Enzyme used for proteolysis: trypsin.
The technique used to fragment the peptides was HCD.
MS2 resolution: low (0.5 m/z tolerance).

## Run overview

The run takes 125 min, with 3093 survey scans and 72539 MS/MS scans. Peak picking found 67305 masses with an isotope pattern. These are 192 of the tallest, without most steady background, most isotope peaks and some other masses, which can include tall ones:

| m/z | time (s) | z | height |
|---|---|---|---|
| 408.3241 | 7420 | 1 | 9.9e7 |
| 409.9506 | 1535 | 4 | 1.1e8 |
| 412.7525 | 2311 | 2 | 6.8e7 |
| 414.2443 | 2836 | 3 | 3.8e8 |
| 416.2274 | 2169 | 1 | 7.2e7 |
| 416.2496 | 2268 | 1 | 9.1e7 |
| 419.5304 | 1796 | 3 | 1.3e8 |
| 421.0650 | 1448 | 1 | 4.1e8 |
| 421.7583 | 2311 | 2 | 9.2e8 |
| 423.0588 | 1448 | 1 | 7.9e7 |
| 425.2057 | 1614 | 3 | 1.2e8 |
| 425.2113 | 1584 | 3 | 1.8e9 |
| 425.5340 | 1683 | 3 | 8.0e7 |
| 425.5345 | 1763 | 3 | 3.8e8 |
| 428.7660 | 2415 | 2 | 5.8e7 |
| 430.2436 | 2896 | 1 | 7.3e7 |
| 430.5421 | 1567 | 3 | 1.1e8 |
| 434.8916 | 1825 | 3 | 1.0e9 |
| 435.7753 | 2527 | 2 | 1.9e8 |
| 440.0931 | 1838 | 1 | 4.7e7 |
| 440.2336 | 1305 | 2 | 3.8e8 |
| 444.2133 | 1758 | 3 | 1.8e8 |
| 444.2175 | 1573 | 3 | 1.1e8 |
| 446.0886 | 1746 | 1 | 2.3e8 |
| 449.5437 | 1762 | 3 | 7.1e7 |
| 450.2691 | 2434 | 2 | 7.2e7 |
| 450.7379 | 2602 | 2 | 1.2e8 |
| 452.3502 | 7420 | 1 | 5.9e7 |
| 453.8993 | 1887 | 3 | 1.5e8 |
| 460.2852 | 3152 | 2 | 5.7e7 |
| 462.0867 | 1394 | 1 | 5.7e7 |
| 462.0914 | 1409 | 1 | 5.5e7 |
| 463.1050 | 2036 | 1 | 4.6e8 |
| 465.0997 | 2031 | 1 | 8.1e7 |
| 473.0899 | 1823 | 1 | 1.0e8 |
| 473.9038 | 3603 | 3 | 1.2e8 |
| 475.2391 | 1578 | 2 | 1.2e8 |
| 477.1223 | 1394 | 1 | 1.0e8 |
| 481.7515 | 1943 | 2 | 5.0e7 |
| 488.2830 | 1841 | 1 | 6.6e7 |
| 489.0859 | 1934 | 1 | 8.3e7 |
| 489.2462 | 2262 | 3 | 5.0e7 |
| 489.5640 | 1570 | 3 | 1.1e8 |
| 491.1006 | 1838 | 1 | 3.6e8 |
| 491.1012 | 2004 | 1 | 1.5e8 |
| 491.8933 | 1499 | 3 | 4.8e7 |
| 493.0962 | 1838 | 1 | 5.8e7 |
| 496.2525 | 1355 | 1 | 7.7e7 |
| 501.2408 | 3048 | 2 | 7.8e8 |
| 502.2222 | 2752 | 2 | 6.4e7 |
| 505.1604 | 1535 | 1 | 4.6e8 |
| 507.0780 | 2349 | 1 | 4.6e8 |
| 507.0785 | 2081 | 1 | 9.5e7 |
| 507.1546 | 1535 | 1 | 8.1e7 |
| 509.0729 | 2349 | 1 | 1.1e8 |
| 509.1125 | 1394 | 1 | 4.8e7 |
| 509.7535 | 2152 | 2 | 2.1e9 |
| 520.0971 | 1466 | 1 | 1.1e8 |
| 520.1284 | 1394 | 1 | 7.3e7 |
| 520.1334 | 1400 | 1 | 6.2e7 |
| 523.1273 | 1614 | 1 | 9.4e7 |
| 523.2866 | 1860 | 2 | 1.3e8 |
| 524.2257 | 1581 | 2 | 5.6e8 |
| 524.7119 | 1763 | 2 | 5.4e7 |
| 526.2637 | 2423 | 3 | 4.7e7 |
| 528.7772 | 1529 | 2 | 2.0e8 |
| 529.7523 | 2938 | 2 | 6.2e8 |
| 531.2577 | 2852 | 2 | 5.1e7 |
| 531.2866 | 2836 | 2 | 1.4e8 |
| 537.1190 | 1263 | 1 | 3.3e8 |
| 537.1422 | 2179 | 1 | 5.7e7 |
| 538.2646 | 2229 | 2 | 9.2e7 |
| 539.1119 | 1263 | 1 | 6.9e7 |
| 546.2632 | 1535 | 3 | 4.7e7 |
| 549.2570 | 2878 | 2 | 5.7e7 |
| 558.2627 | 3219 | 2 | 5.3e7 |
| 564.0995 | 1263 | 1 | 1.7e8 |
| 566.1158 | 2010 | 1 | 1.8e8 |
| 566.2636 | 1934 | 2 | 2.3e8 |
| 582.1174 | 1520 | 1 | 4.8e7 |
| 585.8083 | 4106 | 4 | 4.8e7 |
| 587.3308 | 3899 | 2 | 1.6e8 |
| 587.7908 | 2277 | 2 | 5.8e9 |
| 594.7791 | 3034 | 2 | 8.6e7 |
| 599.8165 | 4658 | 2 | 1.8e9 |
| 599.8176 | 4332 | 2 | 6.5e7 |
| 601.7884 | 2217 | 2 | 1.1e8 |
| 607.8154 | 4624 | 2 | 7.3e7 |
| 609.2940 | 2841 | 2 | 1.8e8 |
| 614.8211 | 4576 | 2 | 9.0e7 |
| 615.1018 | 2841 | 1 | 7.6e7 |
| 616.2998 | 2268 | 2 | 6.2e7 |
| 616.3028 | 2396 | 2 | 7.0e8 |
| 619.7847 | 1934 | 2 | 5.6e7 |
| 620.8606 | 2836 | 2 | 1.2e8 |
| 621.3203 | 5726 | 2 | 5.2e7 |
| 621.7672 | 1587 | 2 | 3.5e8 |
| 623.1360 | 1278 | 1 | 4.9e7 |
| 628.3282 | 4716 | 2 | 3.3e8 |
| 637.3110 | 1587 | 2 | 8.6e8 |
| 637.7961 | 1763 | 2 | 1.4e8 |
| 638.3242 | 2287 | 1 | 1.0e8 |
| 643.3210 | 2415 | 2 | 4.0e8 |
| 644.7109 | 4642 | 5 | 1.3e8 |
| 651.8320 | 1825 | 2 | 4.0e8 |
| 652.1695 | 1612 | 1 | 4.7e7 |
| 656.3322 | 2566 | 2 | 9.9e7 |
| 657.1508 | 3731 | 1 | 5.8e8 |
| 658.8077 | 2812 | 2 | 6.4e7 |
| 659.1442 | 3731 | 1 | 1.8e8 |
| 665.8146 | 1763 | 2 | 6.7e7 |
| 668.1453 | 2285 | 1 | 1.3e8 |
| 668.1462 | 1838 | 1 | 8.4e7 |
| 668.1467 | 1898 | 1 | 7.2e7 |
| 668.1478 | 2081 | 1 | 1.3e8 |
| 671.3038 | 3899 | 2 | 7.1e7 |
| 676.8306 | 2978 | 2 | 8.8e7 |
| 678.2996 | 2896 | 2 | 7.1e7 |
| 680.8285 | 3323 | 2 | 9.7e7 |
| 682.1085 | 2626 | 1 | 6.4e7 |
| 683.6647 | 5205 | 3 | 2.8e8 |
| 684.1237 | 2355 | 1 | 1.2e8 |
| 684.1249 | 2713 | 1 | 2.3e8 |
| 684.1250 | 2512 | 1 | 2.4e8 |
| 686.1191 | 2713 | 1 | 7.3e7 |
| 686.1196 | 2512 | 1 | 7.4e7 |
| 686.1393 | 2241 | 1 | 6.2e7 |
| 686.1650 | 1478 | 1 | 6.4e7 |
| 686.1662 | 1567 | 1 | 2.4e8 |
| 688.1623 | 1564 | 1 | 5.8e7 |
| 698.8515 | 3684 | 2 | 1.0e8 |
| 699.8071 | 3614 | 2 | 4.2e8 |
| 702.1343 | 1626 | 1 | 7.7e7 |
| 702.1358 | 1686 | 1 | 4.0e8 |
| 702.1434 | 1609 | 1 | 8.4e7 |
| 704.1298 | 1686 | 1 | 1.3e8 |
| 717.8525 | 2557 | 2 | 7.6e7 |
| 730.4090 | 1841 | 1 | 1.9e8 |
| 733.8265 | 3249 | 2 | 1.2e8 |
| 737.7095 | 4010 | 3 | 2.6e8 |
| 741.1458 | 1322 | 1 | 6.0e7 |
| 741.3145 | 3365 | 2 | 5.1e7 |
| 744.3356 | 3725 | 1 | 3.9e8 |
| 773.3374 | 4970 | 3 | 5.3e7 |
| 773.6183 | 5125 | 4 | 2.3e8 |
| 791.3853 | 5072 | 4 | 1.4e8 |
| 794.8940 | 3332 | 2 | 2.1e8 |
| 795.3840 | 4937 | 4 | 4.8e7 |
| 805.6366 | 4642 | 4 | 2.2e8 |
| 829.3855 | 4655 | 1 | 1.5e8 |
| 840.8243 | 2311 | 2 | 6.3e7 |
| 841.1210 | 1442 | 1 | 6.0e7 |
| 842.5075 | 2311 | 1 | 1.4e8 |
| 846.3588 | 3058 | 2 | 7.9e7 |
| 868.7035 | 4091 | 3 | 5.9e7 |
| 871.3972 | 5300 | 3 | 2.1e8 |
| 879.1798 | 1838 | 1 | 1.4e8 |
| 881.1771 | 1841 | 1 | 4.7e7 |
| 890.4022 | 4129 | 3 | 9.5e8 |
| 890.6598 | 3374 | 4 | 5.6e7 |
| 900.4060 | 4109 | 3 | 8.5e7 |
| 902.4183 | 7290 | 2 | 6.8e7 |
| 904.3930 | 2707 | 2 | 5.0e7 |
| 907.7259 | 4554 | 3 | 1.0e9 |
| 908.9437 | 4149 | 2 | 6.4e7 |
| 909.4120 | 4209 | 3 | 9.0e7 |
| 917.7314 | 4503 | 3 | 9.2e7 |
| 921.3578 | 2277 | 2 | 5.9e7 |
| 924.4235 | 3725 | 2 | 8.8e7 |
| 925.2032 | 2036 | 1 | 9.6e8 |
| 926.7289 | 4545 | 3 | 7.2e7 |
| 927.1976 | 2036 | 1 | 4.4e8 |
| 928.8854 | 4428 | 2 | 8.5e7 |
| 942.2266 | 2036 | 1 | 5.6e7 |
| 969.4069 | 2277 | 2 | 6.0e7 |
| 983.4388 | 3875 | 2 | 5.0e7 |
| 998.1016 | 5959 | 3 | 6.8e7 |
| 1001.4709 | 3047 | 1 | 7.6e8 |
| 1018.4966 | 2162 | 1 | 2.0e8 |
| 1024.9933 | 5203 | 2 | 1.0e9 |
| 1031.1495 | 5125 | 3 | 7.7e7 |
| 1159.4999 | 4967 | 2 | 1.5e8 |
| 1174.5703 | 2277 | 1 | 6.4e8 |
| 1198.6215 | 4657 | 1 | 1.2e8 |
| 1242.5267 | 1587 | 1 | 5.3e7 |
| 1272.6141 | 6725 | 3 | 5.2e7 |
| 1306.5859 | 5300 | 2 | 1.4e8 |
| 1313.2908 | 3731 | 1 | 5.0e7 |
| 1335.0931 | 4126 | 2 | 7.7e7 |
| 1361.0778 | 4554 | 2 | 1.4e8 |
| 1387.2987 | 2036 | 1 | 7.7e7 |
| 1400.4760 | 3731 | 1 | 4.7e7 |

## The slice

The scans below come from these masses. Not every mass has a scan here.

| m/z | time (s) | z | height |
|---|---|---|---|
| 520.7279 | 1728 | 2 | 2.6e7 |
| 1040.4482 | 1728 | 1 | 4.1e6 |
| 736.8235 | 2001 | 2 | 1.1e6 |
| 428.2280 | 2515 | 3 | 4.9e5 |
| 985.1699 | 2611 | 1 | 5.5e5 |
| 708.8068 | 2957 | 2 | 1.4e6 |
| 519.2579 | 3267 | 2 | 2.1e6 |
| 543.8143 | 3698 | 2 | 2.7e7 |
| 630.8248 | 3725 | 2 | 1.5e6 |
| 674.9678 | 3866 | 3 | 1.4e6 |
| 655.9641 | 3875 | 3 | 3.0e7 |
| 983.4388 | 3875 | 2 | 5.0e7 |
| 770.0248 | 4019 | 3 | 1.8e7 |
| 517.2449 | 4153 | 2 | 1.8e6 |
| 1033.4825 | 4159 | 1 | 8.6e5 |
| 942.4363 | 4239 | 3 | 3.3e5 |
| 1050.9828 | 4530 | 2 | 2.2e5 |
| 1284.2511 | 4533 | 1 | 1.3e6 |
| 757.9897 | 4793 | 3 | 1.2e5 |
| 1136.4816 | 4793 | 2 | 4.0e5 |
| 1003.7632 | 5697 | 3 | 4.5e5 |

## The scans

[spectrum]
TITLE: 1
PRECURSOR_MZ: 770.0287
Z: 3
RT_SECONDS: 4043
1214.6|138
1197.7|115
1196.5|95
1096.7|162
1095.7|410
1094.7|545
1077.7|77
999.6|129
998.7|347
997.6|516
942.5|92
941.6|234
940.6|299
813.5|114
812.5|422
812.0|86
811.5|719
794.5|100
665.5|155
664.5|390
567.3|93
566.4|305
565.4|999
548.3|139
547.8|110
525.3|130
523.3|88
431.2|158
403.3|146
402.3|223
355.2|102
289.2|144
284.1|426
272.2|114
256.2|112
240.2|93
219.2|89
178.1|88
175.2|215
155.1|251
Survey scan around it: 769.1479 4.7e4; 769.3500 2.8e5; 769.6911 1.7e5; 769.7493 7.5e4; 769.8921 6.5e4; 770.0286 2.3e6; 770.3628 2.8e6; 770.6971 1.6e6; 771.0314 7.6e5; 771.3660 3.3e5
Identified fragments: y(1) = 175.2 | y(3)-NH3 = 272.2 | y(3) = 289.2 | y(4) = 402.3 | y(11) 2+ = 547.8 | y(5) = 565.4 | y(5) isotope = 566.4 | y(11)-NH3 = 1077.7 | y(11) = 1094.7 | y(11) isotope = 1095.7 | b(10)-NH3 = 1196.5
Best match: C[Carbamidomethyl]TFDYVQIADGASINSYLGGR isolated at M+1
P(correct): 0.20
Not ruled out: NSC[Carbamidomethyl]YLPNKNSDTTKPMSGHR isolated at M+1 (confidence 0.20)
More than one peptide fits the precursor and some of the fragments.

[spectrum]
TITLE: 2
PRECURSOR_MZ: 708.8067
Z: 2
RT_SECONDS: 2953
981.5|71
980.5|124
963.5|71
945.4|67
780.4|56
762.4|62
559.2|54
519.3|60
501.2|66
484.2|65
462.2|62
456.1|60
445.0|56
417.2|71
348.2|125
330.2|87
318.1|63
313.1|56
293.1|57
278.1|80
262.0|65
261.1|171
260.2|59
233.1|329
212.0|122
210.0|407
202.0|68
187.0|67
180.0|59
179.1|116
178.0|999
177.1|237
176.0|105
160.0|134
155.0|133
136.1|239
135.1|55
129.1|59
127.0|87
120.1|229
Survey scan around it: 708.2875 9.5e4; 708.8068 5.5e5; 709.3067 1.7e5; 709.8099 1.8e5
Identified fragments: a(2) = 127.0 | immonium Y = 136.1 | b(2) = 155.0 | y(2)-NH3 = 160.0 | y(2) = 177.1 | b(3) = 318.1 | b(5)-H2O = 501.2 | b(5) = 519.3 | b(7)-NH3 = 762.4 | b(9)-NH3 = 963.5 | b(9) = 980.5 | b(9) isotope = 981.5
Best match: GPYSNPYSNPYSA
P(correct): 0.90

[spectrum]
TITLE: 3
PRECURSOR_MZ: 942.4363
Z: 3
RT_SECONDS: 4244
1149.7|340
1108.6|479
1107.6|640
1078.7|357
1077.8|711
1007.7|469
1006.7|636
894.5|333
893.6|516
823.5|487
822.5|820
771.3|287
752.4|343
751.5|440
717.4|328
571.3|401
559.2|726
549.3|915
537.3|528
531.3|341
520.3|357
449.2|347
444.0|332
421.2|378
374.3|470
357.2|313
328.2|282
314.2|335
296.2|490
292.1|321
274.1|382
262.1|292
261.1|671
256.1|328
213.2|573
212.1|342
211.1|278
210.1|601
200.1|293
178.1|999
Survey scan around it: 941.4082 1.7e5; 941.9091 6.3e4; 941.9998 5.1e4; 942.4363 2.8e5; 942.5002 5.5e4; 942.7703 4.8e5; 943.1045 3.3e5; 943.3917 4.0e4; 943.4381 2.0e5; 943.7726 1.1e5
Identified fragments: y(2) = 261.1 | b(3) = 292.1 | y(3) = 374.3 | y(4) = 537.3 | b(5) = 549.3 | b(7) = 717.4 | y(6) = 751.5 | y(7) = 822.5 | y(7) isotope = 823.5 | y(8) = 893.6 | y(8) isotope = 894.5 | y(9) = 1006.7 | y(9) isotope = 1007.7 | y(10) = 1077.8 | y(10) isotope = 1078.7 | b(10) = 1107.6 | b(10) isotope = 1108.6
Best match: AGYKEPAC[Carbamidomethyl]DDPDTEQAALAAVDYINK
P(correct): 0.99

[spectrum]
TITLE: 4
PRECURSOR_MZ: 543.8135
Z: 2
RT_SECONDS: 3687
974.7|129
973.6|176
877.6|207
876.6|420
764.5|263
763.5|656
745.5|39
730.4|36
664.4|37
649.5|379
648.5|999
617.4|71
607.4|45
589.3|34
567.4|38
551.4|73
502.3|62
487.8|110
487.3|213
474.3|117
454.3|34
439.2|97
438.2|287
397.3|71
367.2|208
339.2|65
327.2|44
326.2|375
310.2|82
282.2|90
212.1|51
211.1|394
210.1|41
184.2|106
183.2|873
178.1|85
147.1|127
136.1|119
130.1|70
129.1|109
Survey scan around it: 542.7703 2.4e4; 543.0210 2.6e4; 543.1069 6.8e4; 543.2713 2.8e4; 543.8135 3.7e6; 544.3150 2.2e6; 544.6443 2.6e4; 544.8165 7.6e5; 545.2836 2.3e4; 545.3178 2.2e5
Identified fragments: y(1)-H2O = 129.1 | immonium Y = 136.1 | y(1) = 147.1 | a(2) = 183.2 | b(2) = 211.1 | y(2) = 310.2 | y(3) = 367.2 | y(4) = 438.2 | y(4) isotope = 439.2 | y(9) 2+ = 487.3 | y(5) = 551.4 | y(6) = 648.5 | y(7)-H2O = 745.5 | y(7) = 763.5 | y(7) isotope = 764.5 | y(8) = 876.6 | y(8) isotope = 877.6 | y(9) = 973.6 | y(9) isotope = 974.7
Best match: IPLDPIAGYK
P(correct): 0.99

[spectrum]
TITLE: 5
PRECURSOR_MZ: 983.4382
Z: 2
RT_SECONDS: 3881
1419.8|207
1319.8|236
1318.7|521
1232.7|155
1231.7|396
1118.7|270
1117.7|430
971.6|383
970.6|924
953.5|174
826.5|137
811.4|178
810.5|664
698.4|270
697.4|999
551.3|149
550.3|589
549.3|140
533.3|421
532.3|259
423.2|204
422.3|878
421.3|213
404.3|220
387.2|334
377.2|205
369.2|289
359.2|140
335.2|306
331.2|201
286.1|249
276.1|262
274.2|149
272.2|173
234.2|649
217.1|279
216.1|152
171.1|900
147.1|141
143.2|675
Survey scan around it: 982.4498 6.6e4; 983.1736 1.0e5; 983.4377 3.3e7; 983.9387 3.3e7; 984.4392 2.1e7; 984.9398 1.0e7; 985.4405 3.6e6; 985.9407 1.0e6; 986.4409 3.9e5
Identified fragments: a(2) = 143.2 | y(1) = 147.1 | b(2) = 171.1 | y(2)-H2O = 216.1 | y(2) = 234.2 | b(3) = 272.2 | y(3) = 335.2 | b(4)-H2O = 369.2 | b(4) = 387.2 | y(4)-H2O = 404.3 | y(4) = 422.3 | y(4) isotope = 423.2 | y(5)-H2O = 532.3 | y(5)-NH3 = 533.3 | y(5) = 550.3 | y(5) isotope = 551.3 | y(6) = 697.4 | y(6) isotope = 698.4 | y(7) = 810.5 | y(7) isotope = 811.4 | y(8)-NH3 = 953.5 | y(8) = 970.6 | y(8) isotope = 971.6 | y(9) = 1117.7 | y(9) isotope = 1118.7 | y(10) = 1231.7 | y(10) isotope = 1232.7 | y(11) = 1318.7 | y(11) isotope = 1319.8 | y(12) = 1419.8
Best match: AVTDC[Carbamidomethyl]TSNFC[Carbamidomethyl]LFQSTSK
P(correct): 0.99

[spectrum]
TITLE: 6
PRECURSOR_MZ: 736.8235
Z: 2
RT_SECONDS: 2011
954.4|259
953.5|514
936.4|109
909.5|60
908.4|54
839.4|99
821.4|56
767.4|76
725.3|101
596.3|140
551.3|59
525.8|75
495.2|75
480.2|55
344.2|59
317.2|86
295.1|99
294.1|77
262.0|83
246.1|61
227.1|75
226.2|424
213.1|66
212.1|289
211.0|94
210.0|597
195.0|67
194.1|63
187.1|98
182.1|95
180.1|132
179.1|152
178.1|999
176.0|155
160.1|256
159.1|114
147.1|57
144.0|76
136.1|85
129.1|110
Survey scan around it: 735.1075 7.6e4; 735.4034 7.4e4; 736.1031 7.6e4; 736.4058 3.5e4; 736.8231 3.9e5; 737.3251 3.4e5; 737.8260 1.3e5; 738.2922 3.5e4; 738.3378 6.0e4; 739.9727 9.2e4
Identified fragments: immonium Y = 136.1 | a(2) = 159.1 | y(1) = 182.1 | b(2) = 187.1 | b(3)-H2O = 226.2 | y(2) = 295.1 | b(11) 2+ = 525.8 | b(6) = 596.3 | b(7) = 725.3 | b(9)-H2O = 821.4 | b(9) = 839.4 | b(10)-NH3 = 936.4 | b(10) = 953.5 | b(10) isotope = 954.4
Best match: DAGSQHEGGNPQLY
P(correct): 0.99

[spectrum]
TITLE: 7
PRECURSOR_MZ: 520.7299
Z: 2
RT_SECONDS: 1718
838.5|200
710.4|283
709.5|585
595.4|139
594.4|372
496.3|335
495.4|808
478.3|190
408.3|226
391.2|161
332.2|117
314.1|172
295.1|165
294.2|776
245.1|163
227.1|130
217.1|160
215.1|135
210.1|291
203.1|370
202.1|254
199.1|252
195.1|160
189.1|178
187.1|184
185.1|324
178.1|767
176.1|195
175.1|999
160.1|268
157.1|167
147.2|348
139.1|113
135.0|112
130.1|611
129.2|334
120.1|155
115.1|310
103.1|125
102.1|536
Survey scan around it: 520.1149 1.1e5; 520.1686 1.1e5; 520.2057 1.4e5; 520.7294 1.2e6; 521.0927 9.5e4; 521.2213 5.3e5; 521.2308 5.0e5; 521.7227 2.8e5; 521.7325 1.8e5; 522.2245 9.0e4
Identified fragments: immonium F = 120.1 | y(1)-H2O = 129.2 | y(1) = 147.2 | a(2) = 175.1 | b(2)-H2O = 185.1 | b(2) = 203.1 | y(2) = 294.2 | b(3)-H2O = 314.1 | b(3) = 332.2 | y(3)-NH3 = 391.2 | y(3) = 408.3 | y(4)-NH3 = 478.3 | y(4) = 495.4 | y(4) isotope = 496.3 | y(5) = 594.4 | y(5) isotope = 595.4 | y(6) = 709.5 | y(6) isotope = 710.4 | y(7) = 838.5
Best match: DSEDVSNFK
P(correct): 0.99

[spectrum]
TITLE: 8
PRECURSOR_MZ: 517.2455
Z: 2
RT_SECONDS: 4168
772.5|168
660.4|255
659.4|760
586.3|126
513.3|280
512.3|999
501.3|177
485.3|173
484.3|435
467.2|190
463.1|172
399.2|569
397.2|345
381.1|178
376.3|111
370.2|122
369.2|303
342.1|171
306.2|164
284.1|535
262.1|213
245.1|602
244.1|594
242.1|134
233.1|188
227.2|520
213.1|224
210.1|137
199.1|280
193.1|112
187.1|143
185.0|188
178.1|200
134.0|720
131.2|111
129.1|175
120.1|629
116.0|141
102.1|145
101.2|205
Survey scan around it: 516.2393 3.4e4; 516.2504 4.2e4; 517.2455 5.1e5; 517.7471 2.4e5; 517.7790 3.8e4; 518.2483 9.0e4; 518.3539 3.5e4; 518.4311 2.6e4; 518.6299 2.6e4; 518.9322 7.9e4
Identified fragments: y(1)-H2O = 116.0 | immonium F = 120.1 | y(1) = 134.0 | a(2) = 185.0 | b(2) = 213.1 | y(2)-H2O = 244.1 | y(2)-NH3 = 245.1 | y(2) = 262.1 | b(3) = 342.1 | b(4)-H2O = 381.1 | b(4) = 399.2 | b(5) = 512.3 | b(5) isotope = 513.3 | b(6) = 659.4 | b(6) isotope = 660.4 | b(7) = 772.5
Best match: DPEGLFLQD
P(correct): 0.99

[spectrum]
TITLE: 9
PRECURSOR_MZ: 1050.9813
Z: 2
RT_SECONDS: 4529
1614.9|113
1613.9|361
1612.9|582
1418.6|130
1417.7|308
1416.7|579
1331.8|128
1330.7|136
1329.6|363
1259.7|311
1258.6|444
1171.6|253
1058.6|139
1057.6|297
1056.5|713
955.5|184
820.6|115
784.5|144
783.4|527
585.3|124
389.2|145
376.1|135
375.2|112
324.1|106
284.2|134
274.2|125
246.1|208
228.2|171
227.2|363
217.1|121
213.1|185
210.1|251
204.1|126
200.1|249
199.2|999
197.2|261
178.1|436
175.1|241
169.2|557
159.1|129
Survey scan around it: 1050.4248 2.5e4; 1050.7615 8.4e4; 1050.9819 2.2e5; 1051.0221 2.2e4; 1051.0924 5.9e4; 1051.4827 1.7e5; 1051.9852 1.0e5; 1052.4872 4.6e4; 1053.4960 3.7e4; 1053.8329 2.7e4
Identified fragments: y(1) = 175.1 | a(2) = 199.2 | b(2) = 227.2 | y(2) = 246.1 | y(3) = 375.2 | y(6) = 783.4 | y(6) isotope = 784.5 | y(8) = 955.5 | y(9) = 1056.5 | y(9) isotope = 1057.6 | y(10) = 1171.6 | y(11) = 1258.6 | y(11) isotope = 1259.7 | y(12) = 1329.6 | y(12) isotope = 1330.7 | y(13) = 1416.7 | y(13) isotope = 1417.7 | y(15) = 1612.9 | y(15) isotope = 1613.9
Best match: LIFDPVSASDTGDFTC[Carbamidomethyl]EAR
P(correct): 0.99

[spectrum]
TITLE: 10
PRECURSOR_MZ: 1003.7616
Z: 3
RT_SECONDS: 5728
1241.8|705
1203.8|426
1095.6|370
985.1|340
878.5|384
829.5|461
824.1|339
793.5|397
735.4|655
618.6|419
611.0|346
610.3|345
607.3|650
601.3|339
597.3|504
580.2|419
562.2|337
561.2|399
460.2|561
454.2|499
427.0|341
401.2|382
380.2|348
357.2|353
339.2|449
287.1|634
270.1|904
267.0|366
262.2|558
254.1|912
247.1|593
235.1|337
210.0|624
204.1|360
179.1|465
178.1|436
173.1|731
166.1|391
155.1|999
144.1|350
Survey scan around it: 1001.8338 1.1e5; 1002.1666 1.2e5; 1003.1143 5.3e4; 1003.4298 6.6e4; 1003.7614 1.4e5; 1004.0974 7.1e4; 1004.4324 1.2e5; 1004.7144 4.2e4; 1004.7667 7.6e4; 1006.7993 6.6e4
Identified fragments: no ion series assigned
Best match: ESQ[Deamidated]VSVEEEAVGGSC[Carbamidomethyl]SAAQPATSEDAQER
P(correct): 0.15
Not ruled out: ESQVSVEEEAVGGSC[Carbamidomethyl]SAAQ[Deamidated]PATSEDAQER (confidence 0.15); ESQVSVEEEAVGGSC[Carbamidomethyl]SAAQPATSEDAQER isolated at M+1 (confidence 0.10)
A deamidated peptide is hard to tell from a heavier isotope of the unmodified one.

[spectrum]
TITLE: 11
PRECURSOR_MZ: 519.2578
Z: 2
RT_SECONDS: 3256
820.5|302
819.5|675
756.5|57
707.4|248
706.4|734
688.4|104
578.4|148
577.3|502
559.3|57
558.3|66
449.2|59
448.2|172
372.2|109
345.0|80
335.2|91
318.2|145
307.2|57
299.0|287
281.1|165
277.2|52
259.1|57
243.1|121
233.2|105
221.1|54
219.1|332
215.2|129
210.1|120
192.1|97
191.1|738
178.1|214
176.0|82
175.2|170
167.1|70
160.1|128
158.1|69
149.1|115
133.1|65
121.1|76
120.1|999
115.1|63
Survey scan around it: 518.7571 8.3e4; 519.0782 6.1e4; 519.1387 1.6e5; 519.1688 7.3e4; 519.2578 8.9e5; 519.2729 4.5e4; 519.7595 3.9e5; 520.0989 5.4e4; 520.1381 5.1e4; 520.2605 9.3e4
Identified fragments: immonium F = 120.1 | y(1)-NH3 = 158.1 | y(1) = 175.2 | a(2) = 191.1 | b(2) = 219.1 | y(2)-NH3 = 318.2 | y(2) = 335.2 | y(3) = 448.2 | y(3) isotope = 449.2 | y(4) = 577.3 | y(4) isotope = 578.4 | y(5)-H2O = 688.4 | y(5) = 706.4 | y(5) isotope = 707.4 | y(6) = 819.5 | y(6) isotope = 820.5
Best match: AFLEEIC[Carbamidomethyl]R
P(correct): 0.99

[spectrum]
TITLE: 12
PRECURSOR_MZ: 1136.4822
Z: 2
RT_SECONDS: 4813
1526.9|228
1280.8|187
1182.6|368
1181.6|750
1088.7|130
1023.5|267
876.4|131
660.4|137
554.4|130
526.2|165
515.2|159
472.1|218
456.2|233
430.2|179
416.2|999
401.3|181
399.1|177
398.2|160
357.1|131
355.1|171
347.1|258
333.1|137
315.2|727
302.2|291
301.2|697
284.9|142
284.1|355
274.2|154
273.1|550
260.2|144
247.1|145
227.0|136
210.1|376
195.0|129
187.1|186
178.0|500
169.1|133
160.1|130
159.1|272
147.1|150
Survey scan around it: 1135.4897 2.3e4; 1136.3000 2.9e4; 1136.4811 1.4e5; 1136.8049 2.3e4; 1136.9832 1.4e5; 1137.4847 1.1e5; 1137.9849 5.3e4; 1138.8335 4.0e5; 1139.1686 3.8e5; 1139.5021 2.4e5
Identified fragments: y(1) = 147.1 | immonium W = 159.1 | a(2) = 273.1 | b(2)-NH3 = 284.1 | b(2) = 301.2 | y(3) = 315.2 | b(3)-H2O = 398.2 | b(3)-NH3 = 399.1 | b(3) = 416.2 | y(4) = 430.2 | b(4) = 515.2 | y(6) = 660.4 | y(8) = 876.4 | y(9) = 1023.5 | y(11) = 1181.6 | y(11) isotope = 1182.6 | y(12) = 1280.8 | y(14) = 1526.9
Best match: NWDVC[Carbamidomethyl]ADMVGTFTDTEDPAK
P(correct): 0.99

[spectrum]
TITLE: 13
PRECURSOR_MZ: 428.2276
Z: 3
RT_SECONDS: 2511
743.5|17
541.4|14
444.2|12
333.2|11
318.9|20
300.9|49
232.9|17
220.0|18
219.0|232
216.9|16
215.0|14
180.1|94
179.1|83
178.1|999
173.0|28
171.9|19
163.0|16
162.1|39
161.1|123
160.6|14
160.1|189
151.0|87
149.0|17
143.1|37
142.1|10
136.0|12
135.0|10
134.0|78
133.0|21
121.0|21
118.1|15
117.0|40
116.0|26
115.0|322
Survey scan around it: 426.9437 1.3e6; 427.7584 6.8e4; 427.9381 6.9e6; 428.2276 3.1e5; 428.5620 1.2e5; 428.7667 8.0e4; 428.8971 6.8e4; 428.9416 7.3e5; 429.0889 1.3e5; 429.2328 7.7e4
Identified fragments: b(2) 2+ = 115.0 | b(3) 2+ = 180.1
Best match: LNMHVNIQTGR
P(correct): 0.60

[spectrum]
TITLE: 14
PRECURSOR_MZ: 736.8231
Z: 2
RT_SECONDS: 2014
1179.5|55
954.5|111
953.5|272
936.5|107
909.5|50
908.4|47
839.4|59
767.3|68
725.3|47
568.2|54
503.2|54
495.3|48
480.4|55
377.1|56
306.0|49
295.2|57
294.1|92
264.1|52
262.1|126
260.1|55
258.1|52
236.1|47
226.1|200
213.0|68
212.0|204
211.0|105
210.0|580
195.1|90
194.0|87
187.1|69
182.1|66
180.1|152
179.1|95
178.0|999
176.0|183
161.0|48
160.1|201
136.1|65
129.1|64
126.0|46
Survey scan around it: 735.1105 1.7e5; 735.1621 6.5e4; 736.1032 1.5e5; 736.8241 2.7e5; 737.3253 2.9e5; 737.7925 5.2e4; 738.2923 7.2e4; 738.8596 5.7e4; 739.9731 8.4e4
The same precursor as scan 6 and at about the same time. Recurring here: scan 6's b(2), b(7), b(9), b(10), y(1) and y(2).
Identified fragments: immonium Y = 136.1 | y(1) = 182.1 | b(2) = 187.1 | b(3)-H2O = 226.1 | y(2) = 295.2 | y(4)-NH3 = 503.2 | a(6) = 568.2 | b(7) = 725.3 | b(9) = 839.4 | b(10)-NH3 = 936.5 | b(10) = 953.5 | b(10) isotope = 954.5
Best match: DAGSQHEGGNPQLY
P(correct): 0.90

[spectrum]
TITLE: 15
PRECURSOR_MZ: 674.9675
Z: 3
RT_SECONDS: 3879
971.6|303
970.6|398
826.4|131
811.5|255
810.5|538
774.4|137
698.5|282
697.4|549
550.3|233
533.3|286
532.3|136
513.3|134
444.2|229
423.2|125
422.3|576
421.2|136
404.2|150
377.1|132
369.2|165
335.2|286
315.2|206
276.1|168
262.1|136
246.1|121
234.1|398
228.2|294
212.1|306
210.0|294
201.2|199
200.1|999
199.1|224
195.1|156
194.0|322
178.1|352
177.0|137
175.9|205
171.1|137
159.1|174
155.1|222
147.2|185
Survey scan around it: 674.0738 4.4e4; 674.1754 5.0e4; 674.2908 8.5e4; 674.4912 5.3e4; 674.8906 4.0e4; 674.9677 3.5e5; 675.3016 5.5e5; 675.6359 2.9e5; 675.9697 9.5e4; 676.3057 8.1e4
Relative to scan 5, the neutral mass is about 57.02 Da heavier. Recurring here: that scan's y(1), y(2), y(3), y(4), y(5), y(6), y(7) and y(8). Moved by the same mass: scan 5's b(2) to 228.2, b(4) to 444.2.
Identified fragments: y(1) = 147.2 | a(2) = 200.1 | b(2) = 228.2 | y(2) = 234.1 | y(3) = 335.2 | y(4)-H2O = 404.2 | y(4) = 422.3 | y(4) isotope = 423.2 | b(4) = 444.2 | y(5)-H2O = 532.3 | y(5)-NH3 = 533.3 | y(5) = 550.3 | y(6) = 697.4 | y(6) isotope = 698.5 | b(7)-H2O = 774.4 | y(7) = 810.5 | y(7) isotope = 811.5 | y(8) = 970.6 | y(8) isotope = 971.6
Best match: [Carbamidomethyl]-AVTDC[Carbamidomethyl]TSNFC[Carbamidomethyl]LFQSTSK
P(correct): 0.60
Not ruled out: AVTD[Carbamidomethyl]C[Carbamidomethyl]TSNFC[Carbamidomethyl]LFQSTSK (confidence 0.05)
The doubt is over which residue is modified.

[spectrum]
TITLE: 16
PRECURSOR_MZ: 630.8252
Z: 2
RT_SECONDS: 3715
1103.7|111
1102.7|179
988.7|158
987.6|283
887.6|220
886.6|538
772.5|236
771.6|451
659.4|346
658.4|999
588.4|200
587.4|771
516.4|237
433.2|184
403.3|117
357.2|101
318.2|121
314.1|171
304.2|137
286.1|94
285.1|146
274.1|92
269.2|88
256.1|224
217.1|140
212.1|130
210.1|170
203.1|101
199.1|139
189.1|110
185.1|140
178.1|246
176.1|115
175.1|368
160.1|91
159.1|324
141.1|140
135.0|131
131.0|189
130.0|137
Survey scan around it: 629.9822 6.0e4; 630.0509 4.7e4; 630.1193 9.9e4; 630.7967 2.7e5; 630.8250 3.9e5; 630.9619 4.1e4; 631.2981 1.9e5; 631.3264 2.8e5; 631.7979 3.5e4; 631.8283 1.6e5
Identified fragments: a(2) = 131.0 | b(2)-H2O = 141.1 | b(2) = 159.1 | y(1) = 175.1 | b(3)-H2O = 256.1 | b(3) = 274.1 | y(2) = 304.2 | b(4)-H2O or y(3)-H2O = 357.2 | y(5) = 587.4 | y(5) isotope = 588.4 | y(6) = 658.4 | y(6) isotope = 659.4 | y(7) = 771.6 | y(7) isotope = 772.5 | y(8) = 886.6 | y(8) isotope = 887.6 | y(9) = 987.6 | y(9) isotope = 988.7 | y(10) = 1102.7 | y(10) isotope = 1103.7
Best match: ASDTDLAVLAER
P(correct): 0.99

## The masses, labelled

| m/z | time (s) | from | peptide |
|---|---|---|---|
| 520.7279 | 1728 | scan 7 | DSEDVSNFK |
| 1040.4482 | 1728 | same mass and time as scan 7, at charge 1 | DSEDVSNFK |
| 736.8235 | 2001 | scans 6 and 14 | DAGSQHEGGNPQLY |
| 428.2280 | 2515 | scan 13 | LNMHVNIQTGR (uncertain) |
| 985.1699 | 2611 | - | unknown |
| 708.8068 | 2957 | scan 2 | GPYSNPYSNPYSA |
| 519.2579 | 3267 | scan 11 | AFLEEIC[Carbamidomethyl]R |
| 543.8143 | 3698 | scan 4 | IPLDPIAGYK |
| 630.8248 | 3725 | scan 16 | ASDTDLAVLAER |
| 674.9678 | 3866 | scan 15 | [Carbamidomethyl]-AVTDC[Carbamidomethyl]TSNFC[Carbamidomethyl]LFQSTSK (uncertain) |
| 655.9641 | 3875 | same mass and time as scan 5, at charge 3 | AVTDC[Carbamidomethyl]TSNFC[Carbamidomethyl]LFQSTSK |
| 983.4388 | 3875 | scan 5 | AVTDC[Carbamidomethyl]TSNFC[Carbamidomethyl]LFQSTSK |
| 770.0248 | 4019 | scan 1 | C[Carbamidomethyl]TFDYVQIADGASINSYLGGR isolated at M+1 (only a guess) |
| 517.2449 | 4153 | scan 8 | DPEGLFLQD |
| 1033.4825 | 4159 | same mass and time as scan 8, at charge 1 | DPEGLFLQD |
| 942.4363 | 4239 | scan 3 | AGYKEPAC[Carbamidomethyl]DDPDTEQAALAAVDYINK |
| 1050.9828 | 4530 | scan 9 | LIFDPVSASDTGDFTC[Carbamidomethyl]EAR |
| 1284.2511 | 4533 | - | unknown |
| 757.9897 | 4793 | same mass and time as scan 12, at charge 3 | NWDVC[Carbamidomethyl]ADMVGTFTDTEDPAK |
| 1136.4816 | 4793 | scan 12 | NWDVC[Carbamidomethyl]ADMVGTFTDTEDPAK |
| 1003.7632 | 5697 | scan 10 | ESQ[Deamidated]VSVEEEAVGGSC[Carbamidomethyl]SAAQPATSEDAQER (only a guess) |